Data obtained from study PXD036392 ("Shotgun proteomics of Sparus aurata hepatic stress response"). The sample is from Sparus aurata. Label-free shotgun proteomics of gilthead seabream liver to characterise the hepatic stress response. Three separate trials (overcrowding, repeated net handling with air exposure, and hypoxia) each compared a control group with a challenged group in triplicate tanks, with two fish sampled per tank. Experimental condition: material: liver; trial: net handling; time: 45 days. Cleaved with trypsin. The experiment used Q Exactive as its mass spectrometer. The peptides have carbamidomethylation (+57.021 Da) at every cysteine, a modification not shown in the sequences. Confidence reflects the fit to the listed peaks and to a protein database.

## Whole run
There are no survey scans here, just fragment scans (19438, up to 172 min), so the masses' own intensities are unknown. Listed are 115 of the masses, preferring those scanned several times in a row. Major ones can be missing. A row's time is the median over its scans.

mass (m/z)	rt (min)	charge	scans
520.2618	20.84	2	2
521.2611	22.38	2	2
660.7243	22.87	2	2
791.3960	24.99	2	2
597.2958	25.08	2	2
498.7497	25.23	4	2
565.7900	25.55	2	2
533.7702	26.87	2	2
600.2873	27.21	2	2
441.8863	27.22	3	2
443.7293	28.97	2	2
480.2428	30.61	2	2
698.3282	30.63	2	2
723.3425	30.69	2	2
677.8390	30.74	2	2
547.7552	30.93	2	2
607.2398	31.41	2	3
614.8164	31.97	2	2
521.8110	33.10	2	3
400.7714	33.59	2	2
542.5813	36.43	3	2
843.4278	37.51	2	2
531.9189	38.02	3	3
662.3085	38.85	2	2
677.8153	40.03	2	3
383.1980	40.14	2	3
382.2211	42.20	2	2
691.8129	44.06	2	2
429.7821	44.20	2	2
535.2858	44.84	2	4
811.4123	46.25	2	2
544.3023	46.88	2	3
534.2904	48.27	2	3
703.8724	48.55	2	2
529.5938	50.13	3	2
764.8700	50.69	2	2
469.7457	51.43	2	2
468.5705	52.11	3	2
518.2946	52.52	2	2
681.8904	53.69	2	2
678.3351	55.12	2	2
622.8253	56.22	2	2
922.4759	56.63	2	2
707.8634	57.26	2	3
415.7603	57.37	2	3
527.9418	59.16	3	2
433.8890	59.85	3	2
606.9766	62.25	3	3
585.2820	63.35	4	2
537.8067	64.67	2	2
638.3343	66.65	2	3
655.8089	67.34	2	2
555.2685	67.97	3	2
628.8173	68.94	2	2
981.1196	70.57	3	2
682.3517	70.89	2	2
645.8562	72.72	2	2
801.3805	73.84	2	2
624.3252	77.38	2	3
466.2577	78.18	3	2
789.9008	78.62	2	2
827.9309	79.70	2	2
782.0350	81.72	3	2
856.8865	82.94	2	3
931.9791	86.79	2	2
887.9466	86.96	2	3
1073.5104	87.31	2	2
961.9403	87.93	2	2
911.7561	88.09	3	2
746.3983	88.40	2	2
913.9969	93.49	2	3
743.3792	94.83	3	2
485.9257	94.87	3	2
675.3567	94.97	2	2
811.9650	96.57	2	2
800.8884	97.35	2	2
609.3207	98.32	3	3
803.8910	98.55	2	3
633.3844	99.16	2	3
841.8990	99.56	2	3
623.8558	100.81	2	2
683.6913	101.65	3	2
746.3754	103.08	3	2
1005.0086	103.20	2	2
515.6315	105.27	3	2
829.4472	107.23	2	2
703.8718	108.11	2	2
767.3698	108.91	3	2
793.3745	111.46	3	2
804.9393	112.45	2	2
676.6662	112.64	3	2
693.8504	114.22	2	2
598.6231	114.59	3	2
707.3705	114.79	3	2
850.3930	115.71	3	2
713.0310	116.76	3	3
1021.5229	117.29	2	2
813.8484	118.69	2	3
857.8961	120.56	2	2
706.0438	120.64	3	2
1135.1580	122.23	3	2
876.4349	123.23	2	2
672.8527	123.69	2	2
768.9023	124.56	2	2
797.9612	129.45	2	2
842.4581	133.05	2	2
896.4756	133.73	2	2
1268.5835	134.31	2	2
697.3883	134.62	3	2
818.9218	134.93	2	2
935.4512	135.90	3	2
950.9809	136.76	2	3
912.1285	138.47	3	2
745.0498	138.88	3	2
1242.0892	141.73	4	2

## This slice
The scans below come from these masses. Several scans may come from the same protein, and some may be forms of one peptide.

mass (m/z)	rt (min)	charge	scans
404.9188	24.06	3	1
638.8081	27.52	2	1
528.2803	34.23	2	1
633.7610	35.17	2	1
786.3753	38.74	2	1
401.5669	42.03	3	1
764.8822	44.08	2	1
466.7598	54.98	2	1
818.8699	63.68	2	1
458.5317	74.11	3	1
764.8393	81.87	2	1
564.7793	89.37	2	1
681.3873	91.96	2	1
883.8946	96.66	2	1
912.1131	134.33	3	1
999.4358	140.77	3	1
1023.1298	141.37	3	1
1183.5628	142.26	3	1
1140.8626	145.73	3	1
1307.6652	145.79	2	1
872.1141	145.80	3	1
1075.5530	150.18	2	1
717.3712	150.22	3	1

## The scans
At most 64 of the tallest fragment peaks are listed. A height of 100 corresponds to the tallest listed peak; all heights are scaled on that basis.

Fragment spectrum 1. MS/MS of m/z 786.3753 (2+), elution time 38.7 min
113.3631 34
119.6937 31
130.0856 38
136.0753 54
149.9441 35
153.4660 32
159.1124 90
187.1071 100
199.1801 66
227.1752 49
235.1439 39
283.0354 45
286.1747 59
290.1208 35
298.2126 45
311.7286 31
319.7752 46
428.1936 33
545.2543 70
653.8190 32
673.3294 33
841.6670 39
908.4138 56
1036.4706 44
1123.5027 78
Top candidate: SVVYSGASGNCTEIK
P(correct): 0.90
Fragment ions: 130.0856 y1-17, 136.0753 imm. Y, 159.1124 a2, 187.1071 b2, 286.1747 b3, 908.4138 y8, 1036.4706 y10, 1123.5027 y11

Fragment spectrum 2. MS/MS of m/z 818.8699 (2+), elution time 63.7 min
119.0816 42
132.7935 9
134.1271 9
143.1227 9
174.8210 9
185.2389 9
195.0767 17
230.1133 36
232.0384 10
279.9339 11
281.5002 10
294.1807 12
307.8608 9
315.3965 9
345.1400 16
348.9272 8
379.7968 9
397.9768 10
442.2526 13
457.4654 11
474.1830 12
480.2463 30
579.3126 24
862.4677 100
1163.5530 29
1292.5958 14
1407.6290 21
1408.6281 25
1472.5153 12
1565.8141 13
Top candidate: TQDEGEDPSVVGEFK
P(correct): 0.99
Fragment ions: 230.1133 b2, 294.1807 y2, 345.1400 b3, 474.1830 b4, 480.2463 y4, 579.3126 y5, 862.4677 y8, 1163.5530 y11, 1292.5958 y12, 1407.6290 y13, 1408.6281 y13 isotope

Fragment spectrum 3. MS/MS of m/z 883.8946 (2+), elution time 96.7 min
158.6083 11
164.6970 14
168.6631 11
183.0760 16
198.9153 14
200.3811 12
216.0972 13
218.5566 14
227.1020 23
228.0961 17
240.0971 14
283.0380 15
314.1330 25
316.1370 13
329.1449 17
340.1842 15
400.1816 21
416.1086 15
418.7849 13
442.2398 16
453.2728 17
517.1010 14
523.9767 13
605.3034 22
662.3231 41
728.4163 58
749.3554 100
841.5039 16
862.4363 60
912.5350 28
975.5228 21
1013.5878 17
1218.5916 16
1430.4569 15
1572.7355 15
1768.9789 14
Top candidate: [Acetyl]-MKMEDMPLSGQDNTK
P(correct): 0.45
Other possibilities: MKMEDMPLSGQDNTK[Acetyl] (confidence 0.15); other (confidence 0.40)
Fragment ions (top candidate): 662.3231 y6, 749.3554 y7, 862.4363 y8

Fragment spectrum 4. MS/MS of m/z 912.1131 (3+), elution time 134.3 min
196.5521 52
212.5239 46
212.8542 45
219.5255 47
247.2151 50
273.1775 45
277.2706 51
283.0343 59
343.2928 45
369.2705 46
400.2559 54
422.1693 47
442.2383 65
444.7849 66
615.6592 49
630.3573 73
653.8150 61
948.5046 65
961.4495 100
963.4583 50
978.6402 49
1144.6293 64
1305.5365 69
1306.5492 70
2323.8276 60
Top candidate: TPISDALHLPVWVDNDGNCAALAER
P(correct): 0.60
Other possibilities: other (confidence 0.40)
Fragment ions: 630.3573 y6, 948.5046 b9, 961.4495 y9, 1144.6293 b11, 1305.5365 y12, 1306.5492 y12 isotope

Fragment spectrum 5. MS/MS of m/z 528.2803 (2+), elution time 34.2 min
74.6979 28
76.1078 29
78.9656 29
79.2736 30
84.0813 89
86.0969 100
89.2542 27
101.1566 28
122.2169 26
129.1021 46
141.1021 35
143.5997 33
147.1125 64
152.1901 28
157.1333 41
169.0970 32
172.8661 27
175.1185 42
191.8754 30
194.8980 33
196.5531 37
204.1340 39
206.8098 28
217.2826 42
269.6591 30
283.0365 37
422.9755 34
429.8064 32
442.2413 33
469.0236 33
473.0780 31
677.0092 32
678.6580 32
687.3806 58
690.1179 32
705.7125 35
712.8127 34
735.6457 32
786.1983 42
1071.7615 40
Top candidate: unknown

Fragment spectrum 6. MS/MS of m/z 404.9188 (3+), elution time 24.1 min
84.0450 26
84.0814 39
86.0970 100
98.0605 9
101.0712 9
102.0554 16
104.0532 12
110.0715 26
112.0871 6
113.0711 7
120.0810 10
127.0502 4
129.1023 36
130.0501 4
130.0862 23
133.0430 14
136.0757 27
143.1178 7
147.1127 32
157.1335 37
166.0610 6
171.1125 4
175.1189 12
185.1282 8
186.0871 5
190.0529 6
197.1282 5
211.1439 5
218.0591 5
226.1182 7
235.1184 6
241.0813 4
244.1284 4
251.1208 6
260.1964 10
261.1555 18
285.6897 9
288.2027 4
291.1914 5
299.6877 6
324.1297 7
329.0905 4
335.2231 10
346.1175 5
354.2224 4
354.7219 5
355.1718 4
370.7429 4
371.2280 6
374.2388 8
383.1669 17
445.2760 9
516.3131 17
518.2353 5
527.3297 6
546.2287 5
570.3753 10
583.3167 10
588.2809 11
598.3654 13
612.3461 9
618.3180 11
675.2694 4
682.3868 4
Top candidate: RKLEAVAAINK
P(correct): 0.99
Fragment ions: 84.0450 imm. E-18, 84.0814 imm. K-17, 86.0970 imm. L/I, 102.0554 imm. E, 112.0871 imm. R-17, 129.1023 y1-18, 130.0862 y1-17, 147.1127 y1, 244.1284 y2-17, 261.1555 y2, 299.6877 b5^2, 371.2280 internal KLE, 374.2388 y3, 445.2760 y4, 516.3131 y5, 527.3297 b4, 570.3753 a5, 598.3654 b5

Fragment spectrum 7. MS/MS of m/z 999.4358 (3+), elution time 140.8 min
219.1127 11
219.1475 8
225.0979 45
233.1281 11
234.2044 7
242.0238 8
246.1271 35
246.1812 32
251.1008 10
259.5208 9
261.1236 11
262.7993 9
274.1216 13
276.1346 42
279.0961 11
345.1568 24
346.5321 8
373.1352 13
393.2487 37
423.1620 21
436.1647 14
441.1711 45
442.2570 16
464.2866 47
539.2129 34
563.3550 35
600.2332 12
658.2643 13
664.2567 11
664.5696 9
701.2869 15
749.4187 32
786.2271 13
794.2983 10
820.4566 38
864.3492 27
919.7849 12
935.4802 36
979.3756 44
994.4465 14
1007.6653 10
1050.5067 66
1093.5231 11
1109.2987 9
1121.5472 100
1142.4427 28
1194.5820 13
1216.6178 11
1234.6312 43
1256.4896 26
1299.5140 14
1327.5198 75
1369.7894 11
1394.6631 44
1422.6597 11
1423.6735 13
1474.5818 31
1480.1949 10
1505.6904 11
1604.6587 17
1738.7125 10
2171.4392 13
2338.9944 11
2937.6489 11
Top candidate: SHSEPYYDYGGAFQCLADDAGEVAFVK
P(correct): 0.99
Fragment ions: 219.1127 internal AF, 225.0979 b2, 233.1281 internal PY-28, 246.1271 internal CL-28, 246.1812 y2, 251.1008 internal YD-28, 261.1236 internal PY, 274.1216 internal CL, 276.1346 internal FQ, 279.0961 internal YD, 345.1568 internal CLA, 373.1352 internal ADDA, 393.2487 y3, 423.1620 b4-18, 436.1647 internal FQC, 441.1711 b4, 464.2866 y4, 539.2129 internal PYYD, 563.3550 y5, 600.2332 b10^2, 664.2567 b12^2, 701.2869 b6, 749.4187 y7, 820.4566 y8, 864.3492 b7, 935.4802 y9, 979.3756 b8, 1050.5067 y10, 1121.5472 y11, 1142.4427 b9, 1216.6178 y12-18, 1234.6312 y12, 1256.4896 b11, 1327.5198 b12, 1394.6631 y13, 1474.5818 b13, 1505.6904 y14-17

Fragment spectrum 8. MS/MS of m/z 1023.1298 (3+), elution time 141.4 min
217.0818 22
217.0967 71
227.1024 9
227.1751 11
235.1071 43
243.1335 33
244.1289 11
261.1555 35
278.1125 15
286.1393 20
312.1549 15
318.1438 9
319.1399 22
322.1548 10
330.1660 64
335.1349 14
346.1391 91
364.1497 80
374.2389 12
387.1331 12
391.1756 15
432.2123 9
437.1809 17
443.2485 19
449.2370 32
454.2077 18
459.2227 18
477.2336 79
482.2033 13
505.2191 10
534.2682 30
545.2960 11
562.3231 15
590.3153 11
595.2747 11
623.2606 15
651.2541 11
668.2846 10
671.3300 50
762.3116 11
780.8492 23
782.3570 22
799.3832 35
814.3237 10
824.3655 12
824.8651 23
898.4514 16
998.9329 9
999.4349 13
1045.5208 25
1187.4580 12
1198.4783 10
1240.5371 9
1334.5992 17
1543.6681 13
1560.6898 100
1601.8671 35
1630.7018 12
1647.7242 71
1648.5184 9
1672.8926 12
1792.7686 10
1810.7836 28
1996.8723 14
Top candidate: FSELIYNGFWYSPECEFVQHCINK
P(correct): 0.99
Fragment ions: 217.0818 internal SE, 217.0967 b2-18, 227.1024 internal PE, 227.1751 internal LI, 235.1071 b2, 243.1335 internal EL, 244.1289 y2-17, 261.1555 y2, 278.1125 internal YN, 312.1549 internal SEL-18, 319.1399 internal NGF, 330.1660 internal SEL, 335.1349 internal YNG, 346.1391 b3-18, 364.1497 b3, 374.2389 y3, 387.1331 internal PEC, 391.1756 internal GFW, 437.1809 internal WYS, 443.2485 internal SELI, 449.2370 a4, 459.2227 b4-18, 477.2336 b4, 482.2033 internal YNGF, 505.2191 internal NGFW, 534.2682 y4, 562.3231 a5, 590.3153 b5, 671.3300 y5, 762.3116 internal PECEFV, 780.8492 y12^2, 782.3570 y6-17, 799.3832 y6, 824.3655 y13^2, 824.8651 y13^2 isotope, 898.4514 y7, 998.9329 y15^2, 999.4349 y15^2 isotope, 1045.5208 y8, 1334.5992 y10, 1543.6681 y12-17, 1560.6898 y12, 1630.7018 y13-17, 1647.7242 y13, 1792.7686 y14-18, 1810.7836 y14, 1996.8723 y15

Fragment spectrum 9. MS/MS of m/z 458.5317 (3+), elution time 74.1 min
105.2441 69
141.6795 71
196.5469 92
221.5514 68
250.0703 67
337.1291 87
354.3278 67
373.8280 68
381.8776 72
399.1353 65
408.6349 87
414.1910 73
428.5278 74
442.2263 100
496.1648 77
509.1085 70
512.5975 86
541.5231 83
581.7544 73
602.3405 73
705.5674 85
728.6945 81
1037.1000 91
Top candidate: ESDSQNPDAPEGK
P(correct): 0.60
Other possibilities: other (confidence 0.40)
Fragment ions: 414.1910 y8^2

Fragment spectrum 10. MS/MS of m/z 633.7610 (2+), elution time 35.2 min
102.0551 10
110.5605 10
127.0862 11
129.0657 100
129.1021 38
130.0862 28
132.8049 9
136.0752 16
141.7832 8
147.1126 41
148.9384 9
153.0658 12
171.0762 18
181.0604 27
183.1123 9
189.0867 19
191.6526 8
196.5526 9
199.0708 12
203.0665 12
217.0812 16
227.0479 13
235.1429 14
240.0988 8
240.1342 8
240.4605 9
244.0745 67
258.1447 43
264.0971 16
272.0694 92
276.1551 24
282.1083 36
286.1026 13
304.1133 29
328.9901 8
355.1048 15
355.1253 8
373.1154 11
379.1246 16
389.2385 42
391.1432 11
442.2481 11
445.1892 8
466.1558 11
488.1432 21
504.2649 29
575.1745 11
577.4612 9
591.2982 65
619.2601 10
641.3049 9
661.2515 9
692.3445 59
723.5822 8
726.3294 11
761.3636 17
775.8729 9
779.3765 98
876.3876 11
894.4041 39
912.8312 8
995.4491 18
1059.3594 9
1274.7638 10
Top candidate: [Gln->pyro-Glu]-QCTDSTSDLEK
P(correct): 0.99
Fragment ions: 102.0551 imm. E, 129.1021 y1-18, 130.0862 y1-17, 147.1126 y1, 171.0762 internal ST-18, 189.0867 internal ST, 199.0708 internal TD-18, 203.0665 internal DS, 217.0812 internal TD, 244.0745 a2, 258.1447 y2-18, 272.0694 b2, 276.1551 y2, 286.1026 internal TDS-18, 304.1133 internal TDS, 355.1048 b3-18, 373.1154 b3, 389.2385 y3, 391.1432 internal DSTS, 445.1892 internal SDLE, 488.1432 b4, 504.2649 y4, 575.1745 b5, 591.2982 y5, 692.3445 y6, 761.3636 y7-18, 779.3765 y7, 876.3876 y8-18, 894.4041 y8, 995.4491 y9

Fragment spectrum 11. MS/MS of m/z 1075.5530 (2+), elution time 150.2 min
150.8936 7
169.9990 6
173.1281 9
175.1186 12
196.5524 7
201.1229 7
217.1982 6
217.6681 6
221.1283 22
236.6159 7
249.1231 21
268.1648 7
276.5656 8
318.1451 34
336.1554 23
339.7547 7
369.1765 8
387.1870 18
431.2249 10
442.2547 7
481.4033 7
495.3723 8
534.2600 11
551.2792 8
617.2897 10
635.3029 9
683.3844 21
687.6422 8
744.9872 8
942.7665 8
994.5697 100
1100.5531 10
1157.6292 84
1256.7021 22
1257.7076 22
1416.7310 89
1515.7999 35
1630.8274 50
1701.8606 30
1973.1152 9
Top candidate: TFSLADVCVYPTIFTIFR
P(correct): 0.99
Fragment ions: 173.1281 internal SL-28, 175.1186 y1, 201.1229 internal SL, 221.1283 a2, 249.1231 b2, 318.1451 b3-18, 336.1554 b3, 387.1870 internal SLAD, 431.2249 b4-18, 617.2897 b6-18, 635.3029 b6, 683.3844 y5, 994.5697 y8, 1157.6292 y9, 1256.7021 y10, 1257.7076 y10 isotope, 1416.7310 y11, 1515.7999 y12, 1630.8274 y13, 1701.8606 y14

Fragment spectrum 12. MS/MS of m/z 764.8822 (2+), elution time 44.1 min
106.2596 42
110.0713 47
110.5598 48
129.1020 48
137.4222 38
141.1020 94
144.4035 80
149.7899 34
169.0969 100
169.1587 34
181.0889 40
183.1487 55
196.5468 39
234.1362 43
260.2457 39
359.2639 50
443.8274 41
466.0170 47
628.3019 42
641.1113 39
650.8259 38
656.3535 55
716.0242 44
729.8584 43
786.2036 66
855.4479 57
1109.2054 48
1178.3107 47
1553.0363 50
Top candidate: APIDNYQACHLVK
P(correct): 0.90
Fragment ions: 110.0713 imm. H, 129.1020 y1-18, 141.1020 a2, 169.0969 b2, 359.2639 y3, 656.3535 y5, 855.4479 y7

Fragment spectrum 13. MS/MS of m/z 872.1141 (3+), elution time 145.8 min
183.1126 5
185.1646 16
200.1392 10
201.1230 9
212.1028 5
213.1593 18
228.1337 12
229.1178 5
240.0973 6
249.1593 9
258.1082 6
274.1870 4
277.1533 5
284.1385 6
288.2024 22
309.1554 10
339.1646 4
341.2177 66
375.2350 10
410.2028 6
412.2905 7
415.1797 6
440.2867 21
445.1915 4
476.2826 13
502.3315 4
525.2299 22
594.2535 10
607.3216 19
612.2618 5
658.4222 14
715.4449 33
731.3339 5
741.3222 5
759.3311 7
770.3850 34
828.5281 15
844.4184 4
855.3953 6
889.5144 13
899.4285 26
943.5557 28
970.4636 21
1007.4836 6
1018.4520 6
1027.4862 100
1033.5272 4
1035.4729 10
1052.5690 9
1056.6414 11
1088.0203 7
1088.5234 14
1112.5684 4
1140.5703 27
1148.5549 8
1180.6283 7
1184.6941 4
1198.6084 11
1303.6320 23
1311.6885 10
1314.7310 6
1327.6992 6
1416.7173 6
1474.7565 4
Top candidate: LVQVPPNTDSFLYLGAEYMTTVR
P(correct): 0.99
Fragment ions: 185.1646 a2, 200.1392 internal VQ-28, 212.1028 internal PN, 213.1593 b2, 228.1337 internal VQ, 240.0973 internal GAE-18, 249.1593 internal LY-28, 258.1082 internal GAE, 274.1870 y2, 277.1533 internal LY, 309.1554 internal PPN, 341.2177 b3, 375.2350 y3, 410.2028 internal PPNT, 412.2905 a4, 440.2867 b4, 476.2826 y4, 525.2299 internal PPNTD, 607.3216 y5, 612.2618 internal PPNTDS, 770.3850 y6, 899.4285 y7, 970.4636 y8, 1027.4862 y9, 1033.5272 b10-18, 1088.0203 y19^2, 1088.5234 y19^2 isotope, 1140.5703 y10, 1198.6084 b11, 1303.6320 y11, 1311.6885 b12, 1416.7173 y12, 1474.7565 b13
Another precursor seems to contribute: TVSNPSVTVEDAVEQIDIGGVTLLR (3+, m/z 871.46): 201.1230 b2, 288.2024 y2, 502.3315 y4, 658.4222 y6, 715.4449 y7, 828.5281 y8, 943.5557 y9, 1056.6414 y10, 1184.6941 y11

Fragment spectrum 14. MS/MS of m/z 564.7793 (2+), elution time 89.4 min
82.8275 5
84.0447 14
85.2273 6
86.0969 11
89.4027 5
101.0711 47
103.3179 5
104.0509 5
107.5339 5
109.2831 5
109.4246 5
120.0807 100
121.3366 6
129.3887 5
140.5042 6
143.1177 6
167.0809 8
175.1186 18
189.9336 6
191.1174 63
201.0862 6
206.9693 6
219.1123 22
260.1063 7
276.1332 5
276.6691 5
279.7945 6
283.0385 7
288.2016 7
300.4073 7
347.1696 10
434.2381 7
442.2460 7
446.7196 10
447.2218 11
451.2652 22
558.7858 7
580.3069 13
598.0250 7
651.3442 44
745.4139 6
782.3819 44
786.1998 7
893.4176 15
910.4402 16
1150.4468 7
Top candidate: AFQMAEYLR
P(correct): 0.99
Fragment ions: 84.0447 imm. E-18, 86.0969 imm. L/I, 101.0711 imm. Q, 104.0509 imm. M, 120.0807 imm. F, 175.1186 y1, 191.1174 a2, 201.0862 internal AE, 219.1123 b2, 260.1063 internal QM, 276.1332 internal FQ, 288.2016 y2, 347.1696 b3, 434.2381 y3-17, 446.7196 y7-18^2, 447.2218 y7-18^2 isotope, 451.2652 y3, 580.3069 y4, 651.3442 y5, 782.3819 y6, 893.4176 y7-17, 910.4402 y7

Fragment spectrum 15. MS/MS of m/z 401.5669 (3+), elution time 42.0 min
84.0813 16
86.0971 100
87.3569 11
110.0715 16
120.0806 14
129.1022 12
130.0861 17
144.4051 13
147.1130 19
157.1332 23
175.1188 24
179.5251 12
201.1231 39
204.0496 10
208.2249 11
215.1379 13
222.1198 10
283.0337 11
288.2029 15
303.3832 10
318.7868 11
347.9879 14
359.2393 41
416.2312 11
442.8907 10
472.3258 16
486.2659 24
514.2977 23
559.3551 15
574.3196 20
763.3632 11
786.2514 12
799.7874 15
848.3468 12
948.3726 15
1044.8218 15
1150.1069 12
Top candidate: SRLEASSLALR
P(correct): 0.99
Fragment ions: 86.0971 imm. L/I, 175.1188 y1, 288.2029 y2, 359.2393 y3, 472.3258 y4, 486.2659 b4, 559.3551 y5

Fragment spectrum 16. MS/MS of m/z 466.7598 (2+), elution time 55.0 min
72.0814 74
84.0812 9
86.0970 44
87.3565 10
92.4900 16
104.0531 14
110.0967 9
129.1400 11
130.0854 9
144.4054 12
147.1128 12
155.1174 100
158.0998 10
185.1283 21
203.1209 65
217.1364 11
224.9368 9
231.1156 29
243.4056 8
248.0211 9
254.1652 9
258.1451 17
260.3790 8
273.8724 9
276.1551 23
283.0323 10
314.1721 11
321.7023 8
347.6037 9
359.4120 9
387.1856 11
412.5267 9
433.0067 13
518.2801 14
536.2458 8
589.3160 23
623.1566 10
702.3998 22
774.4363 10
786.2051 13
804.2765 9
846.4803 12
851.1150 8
Top candidate: VMIALEEK
P(correct): 0.99
Fragment ions: 72.0814 imm. V, 84.0812 imm. K-17, 86.0970 imm. L/I, 104.0531 imm. M, 130.0854 y1-17, 147.1128 y1, 185.1283 internal IA, 203.1209 a2, 231.1156 b2, 258.1451 y2-18, 276.1551 y2, 314.1721 internal ALE, 387.1856 y3-18, 518.2801 y4, 589.3160 y5, 702.3998 y6

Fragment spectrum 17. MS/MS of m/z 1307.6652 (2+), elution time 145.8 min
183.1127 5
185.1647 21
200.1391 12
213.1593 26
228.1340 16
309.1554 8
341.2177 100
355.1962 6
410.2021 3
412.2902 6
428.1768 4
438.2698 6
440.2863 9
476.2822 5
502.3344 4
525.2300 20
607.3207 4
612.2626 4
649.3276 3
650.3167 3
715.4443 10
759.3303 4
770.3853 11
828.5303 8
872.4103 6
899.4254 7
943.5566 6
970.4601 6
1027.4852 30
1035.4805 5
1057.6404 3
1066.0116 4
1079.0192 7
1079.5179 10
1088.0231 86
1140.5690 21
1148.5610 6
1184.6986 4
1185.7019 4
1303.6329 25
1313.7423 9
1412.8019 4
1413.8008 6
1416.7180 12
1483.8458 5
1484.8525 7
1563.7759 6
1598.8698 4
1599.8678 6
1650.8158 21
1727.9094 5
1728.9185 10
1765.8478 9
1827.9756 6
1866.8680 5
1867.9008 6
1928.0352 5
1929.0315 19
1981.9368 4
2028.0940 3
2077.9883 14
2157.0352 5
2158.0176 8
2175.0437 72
Same neutral mass as scan 13, at another charge and at about the same time. Shared peaks include that scan's y6, y7, y8, y9, y10, y11, y12 and y19^2.
Top candidate: LVQVPPNTDSFLYLGAEYMTTVR
P(correct): 0.99
Fragment ions: 185.1647 a2, 200.1391 internal VQ-28, 213.1593 b2, 228.1340 internal VQ, 309.1554 internal PPN, 341.2177 b3, 410.2021 internal PPNT, 412.2902 a4, 428.1768 internal PNTD, 440.2863 b4, 476.2822 y4, 525.2300 internal PPNTD, 607.3207 y5, 612.2626 internal PPNTDS, 770.3853 y6, 899.4254 y7, 970.4601 y8, 1027.4852 y9, 1079.0192 y19-18^2, 1079.5179 y19-17^2, 1088.0231 y19^2, 1140.5690 y10, 1303.6329 y11, 1416.7180 y12, 1563.7759 y13, 1650.8158 y14, 1765.8478 y15, 2077.9883 y18, 2157.0352 y19-18, 2158.0176 y19-17, 2175.0437 y19
Another precursor seems to contribute: TVSNPSVTVEDAVEQIDIGGVTLLR (2+, m/z 1306.69): 502.3344 y4, 715.4443 y7, 828.5303 y8, 943.5566 y9, 1184.6986 y11, 1313.7423 y12, 1412.8019 y13, 1483.8458 y14, 1598.8698 y15, 1727.9094 y16, 1928.0352 y18

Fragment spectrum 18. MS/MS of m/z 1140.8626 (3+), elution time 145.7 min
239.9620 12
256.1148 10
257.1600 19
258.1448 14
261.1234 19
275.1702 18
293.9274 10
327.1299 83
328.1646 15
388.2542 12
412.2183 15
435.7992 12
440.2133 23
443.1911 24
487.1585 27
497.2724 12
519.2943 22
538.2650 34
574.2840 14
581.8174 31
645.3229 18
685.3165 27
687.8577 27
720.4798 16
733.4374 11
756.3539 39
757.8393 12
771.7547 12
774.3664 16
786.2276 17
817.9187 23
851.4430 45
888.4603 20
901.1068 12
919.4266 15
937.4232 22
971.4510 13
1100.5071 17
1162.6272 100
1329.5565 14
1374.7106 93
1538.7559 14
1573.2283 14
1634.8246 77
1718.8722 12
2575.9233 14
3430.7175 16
Top candidate: EPFSLEAYYSCPNDLPYPDPTIGQFMIQK
P(correct): 0.90
Fragment ions: 257.1600 y2-18, 258.1448 y2-17, 261.1234 internal PY, 275.1702 y2, 327.1299 internal PND, 388.2542 y3, 440.2133 internal PNDL, 443.1911 b4-18, 487.1585 internal CPND, 497.2724 internal PTIGQ, 519.2943 y4, 574.2840 b5, 581.8174 y10^2, 645.3229 internal PFSLEA, 685.3165 b6-18, 687.8577 y12^2, 756.3539 b7-18, 774.3664 b7, 817.9187 y14^2, 851.4430 y7, 919.4266 b8-18, 937.4232 b8, 1162.6272 y10, 1329.5565 b11-18, 1374.7106 y12, 1634.8246 y14

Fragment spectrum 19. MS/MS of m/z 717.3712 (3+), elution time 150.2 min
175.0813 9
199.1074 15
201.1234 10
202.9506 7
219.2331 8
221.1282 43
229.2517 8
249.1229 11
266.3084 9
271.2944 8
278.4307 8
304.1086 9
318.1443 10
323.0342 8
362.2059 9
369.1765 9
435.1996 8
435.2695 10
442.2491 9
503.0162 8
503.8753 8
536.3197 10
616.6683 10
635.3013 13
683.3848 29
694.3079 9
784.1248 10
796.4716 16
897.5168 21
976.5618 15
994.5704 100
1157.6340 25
The same neutral mass as scan 11, in a different charge state and at about the same time. The peaks in common include scan 11's b2, b6, y5, y8 and y9.
Top candidate: TFSLADVCVYPTIFTIFR
P(correct): 0.99
Fragment ions: 199.1074 internal PT, 201.1234 internal SL, 221.1282 a2, 249.1229 b2, 318.1443 b3-18, 362.2059 internal TIF, 435.2695 y3, 536.3197 y4, 635.3013 b6, 683.3848 y5, 796.4716 y6, 897.5168 y7, 976.5618 y8-18, 994.5704 y8, 1157.6340 y9

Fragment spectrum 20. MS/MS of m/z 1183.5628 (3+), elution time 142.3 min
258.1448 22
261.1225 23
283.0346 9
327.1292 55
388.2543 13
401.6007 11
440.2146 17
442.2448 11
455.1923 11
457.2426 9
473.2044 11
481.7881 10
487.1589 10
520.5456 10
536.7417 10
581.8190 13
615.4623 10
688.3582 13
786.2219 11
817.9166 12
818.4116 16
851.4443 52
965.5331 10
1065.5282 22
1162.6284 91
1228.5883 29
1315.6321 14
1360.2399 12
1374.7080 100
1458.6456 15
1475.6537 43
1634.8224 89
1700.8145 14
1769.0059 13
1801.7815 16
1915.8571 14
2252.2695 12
Relative to scan 18, the neutral mass is about 128.10 Da heavier. Recurring here: scan 18's y3, y7, y10, y10^2, y12, y14 and y14^2. Shifted by that mass: scan 18's b8 to 1065.5282 (b9 here).
Top candidate: KEPFSLEAYYSCPNDLPYPDPTIGQFMIQK
P(correct): 0.90
Fragment ions: 258.1448 b2, 261.1225 internal PY, 327.1292 internal PND, 388.2543 y3, 440.2146 internal PNDL, 473.2044 internal PYPD, 487.1589 internal CPND, 581.8190 y10^2, 817.9166 y14^2, 818.4116 y14^2 isotope, 851.4443 y7, 1065.5282 b9, 1162.6284 y10, 1228.5883 b10, 1315.6321 b11, 1374.7080 y12, 1475.6537 b12, 1634.8224 y14, 1801.7815 b15

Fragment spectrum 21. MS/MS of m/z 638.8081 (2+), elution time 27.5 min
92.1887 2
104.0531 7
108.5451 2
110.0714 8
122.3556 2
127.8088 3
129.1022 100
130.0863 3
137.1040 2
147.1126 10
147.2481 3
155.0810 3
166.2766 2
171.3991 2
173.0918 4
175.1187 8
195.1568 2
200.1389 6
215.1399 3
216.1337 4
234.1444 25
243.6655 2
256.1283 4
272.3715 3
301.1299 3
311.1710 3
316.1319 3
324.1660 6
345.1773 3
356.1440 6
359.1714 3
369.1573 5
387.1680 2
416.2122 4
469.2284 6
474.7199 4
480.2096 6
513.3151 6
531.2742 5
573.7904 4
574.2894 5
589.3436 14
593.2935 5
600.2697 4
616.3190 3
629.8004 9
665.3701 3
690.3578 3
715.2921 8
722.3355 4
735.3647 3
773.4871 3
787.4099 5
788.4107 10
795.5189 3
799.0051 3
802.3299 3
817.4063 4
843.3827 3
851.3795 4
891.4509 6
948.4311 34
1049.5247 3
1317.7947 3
Top candidate: EAKPEELMDSK
P(correct): 0.99
Fragment ions: 104.0531 imm. M, 129.1022 y1-18, 130.0863 y1-17, 147.1126 y1, 173.0918 a2, 216.1337 y2-18, 234.1444 y2, 311.1710 b3-18, 356.1440 internal PEE, 469.2284 internal PEEL, 474.7199 y8^2, 480.2096 y4, 574.2894 y10^2, 593.2935 y5, 600.2697 internal PEELM, 629.8004 precursor-18^2, 715.2921 internal PEELMD, 722.3355 y6, 851.3795 y7, 948.4311 y8

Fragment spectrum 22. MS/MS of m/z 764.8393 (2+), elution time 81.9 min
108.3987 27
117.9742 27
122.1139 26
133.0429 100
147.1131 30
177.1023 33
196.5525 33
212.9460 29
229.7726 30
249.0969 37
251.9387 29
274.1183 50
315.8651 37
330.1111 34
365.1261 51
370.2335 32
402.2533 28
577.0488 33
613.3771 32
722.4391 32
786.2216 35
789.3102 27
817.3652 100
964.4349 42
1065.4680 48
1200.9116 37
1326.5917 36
Top candidate: GFCVTFPDSDQQK
P(correct): 0.90
Fragment ions: 133.0429 imm. C(cam), 147.1131 y1, 177.1023 a2, 365.1261 b3, 817.3652 y7, 964.4349 y8, 1065.4680 y9

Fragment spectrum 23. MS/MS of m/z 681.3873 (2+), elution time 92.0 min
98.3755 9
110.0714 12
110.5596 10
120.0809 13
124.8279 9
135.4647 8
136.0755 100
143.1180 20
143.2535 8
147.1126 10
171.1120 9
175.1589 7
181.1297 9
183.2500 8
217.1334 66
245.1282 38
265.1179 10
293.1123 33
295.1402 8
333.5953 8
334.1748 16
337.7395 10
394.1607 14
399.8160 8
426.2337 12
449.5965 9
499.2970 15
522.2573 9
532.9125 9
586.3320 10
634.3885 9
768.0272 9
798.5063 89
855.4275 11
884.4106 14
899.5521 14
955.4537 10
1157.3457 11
Top candidate: GIYETPGGTILLK
P(correct): 0.90
Fragment ions: 136.0755 imm. Y, 143.1180 a2, 147.1126 y1, 171.1120 b2, 334.1748 b3, 394.1607 internal YET, 426.2337 internal PGGTI, 798.5063 y8, 899.5521 y9

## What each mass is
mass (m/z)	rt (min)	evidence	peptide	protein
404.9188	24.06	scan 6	RKLEAVAAINK	IQGAP2
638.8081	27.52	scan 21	EAKPEELMDSK	VAPB
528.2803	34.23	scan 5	unassigned	-
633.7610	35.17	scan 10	[Gln->pyro-Glu]-QCTDSTSDLEK	Serotransferrin (F2YLA1)
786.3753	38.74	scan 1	SVVYSGASGNCTEIK	apeh
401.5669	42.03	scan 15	SRLEASSLALR	IQGAP2
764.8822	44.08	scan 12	APIDNYQACHLVK	Serotransferrin (F2YLA1)
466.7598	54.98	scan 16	VMIALEEK	Glutathione S-transferase rho (A0A671U158)
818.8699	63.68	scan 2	TQDEGEDPSVVGEFK	DYSF
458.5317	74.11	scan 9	ESDSQNPDAPEGK (uncertain)	COPA, if the peptide is right
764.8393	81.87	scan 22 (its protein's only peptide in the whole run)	GFCVTFPDSDQQK	Serine hydrolase like (A0A671YHP6) (rests on one peptide)
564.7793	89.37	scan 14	AFQMAEYLR	pfn2
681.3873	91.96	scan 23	GIYETPGGTILLK	ASS1
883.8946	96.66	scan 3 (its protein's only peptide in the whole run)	[Acetyl]-MKMEDMPLSGQDNTK (only a guess)	atxn7l3a, if the peptide is right (rests on one peptide)
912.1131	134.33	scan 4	TPISDALHLPVWVDNDGNCAALAER (uncertain)	GNE, if the peptide is right
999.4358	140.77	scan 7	SHSEPYYDYGGAFQCLADDAGEVAFVK	Serotransferrin (F2YLA1)
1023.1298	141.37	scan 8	FSELIYNGFWYSPECEFVQHCINK	ASS1
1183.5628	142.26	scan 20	KEPFSLEAYYSCPNDLPYPDPTIGQFMIQK	HSPA4
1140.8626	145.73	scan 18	EPFSLEAYYSCPNDLPYPDPTIGQFMIQK	HSPA4
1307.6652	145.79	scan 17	LVQVPPNTDSFLYLGAEYMTTVR	Serotransferrin (F2YLA1)
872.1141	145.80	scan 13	LVQVPPNTDSFLYLGAEYMTTVR	Serotransferrin (F2YLA1)
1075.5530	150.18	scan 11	TFSLADVCVYPTIFTIFR	Glutathione S-transferase rho (A0A671U158)
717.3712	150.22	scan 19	TFSLADVCVYPTIFTIFR	Glutathione S-transferase rho (A0A671U158)

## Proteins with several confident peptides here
- Scans 6 and 15: 2 peptides of IQ motif containing GTPase activating protein 2 (IQGAP2, A0A671TM12). These scans cover residues 396-406 and 1131-1141 of its 1662 residues.
- Scans 7, 10, 12, 13 and 17: 4 peptides of Serotransferrin (Tf, F2YLA1). These scans cover residues 192-218, 240-252, 303-325 and 670-680 of its 691 residues.
- Scans 8 and 23: 2 peptides of Argininosuccinate synthase (ASS1, A0A671YST2). These scans cover residues 279-291 and 316-339 of its 412 residues.
- Scans 11, 16 and 19: 2 peptides of Glutathione S-transferase rho (LOC115579343, A0A671U158). These scans cover residues 90-97 and 234-251 of its 296 residues.
- Scans 18 and 20: 2 peptides of Heat shock protein 4b (HSPA4, A0A671WZW0). These scans cover residues 437-466 of its 844 residues.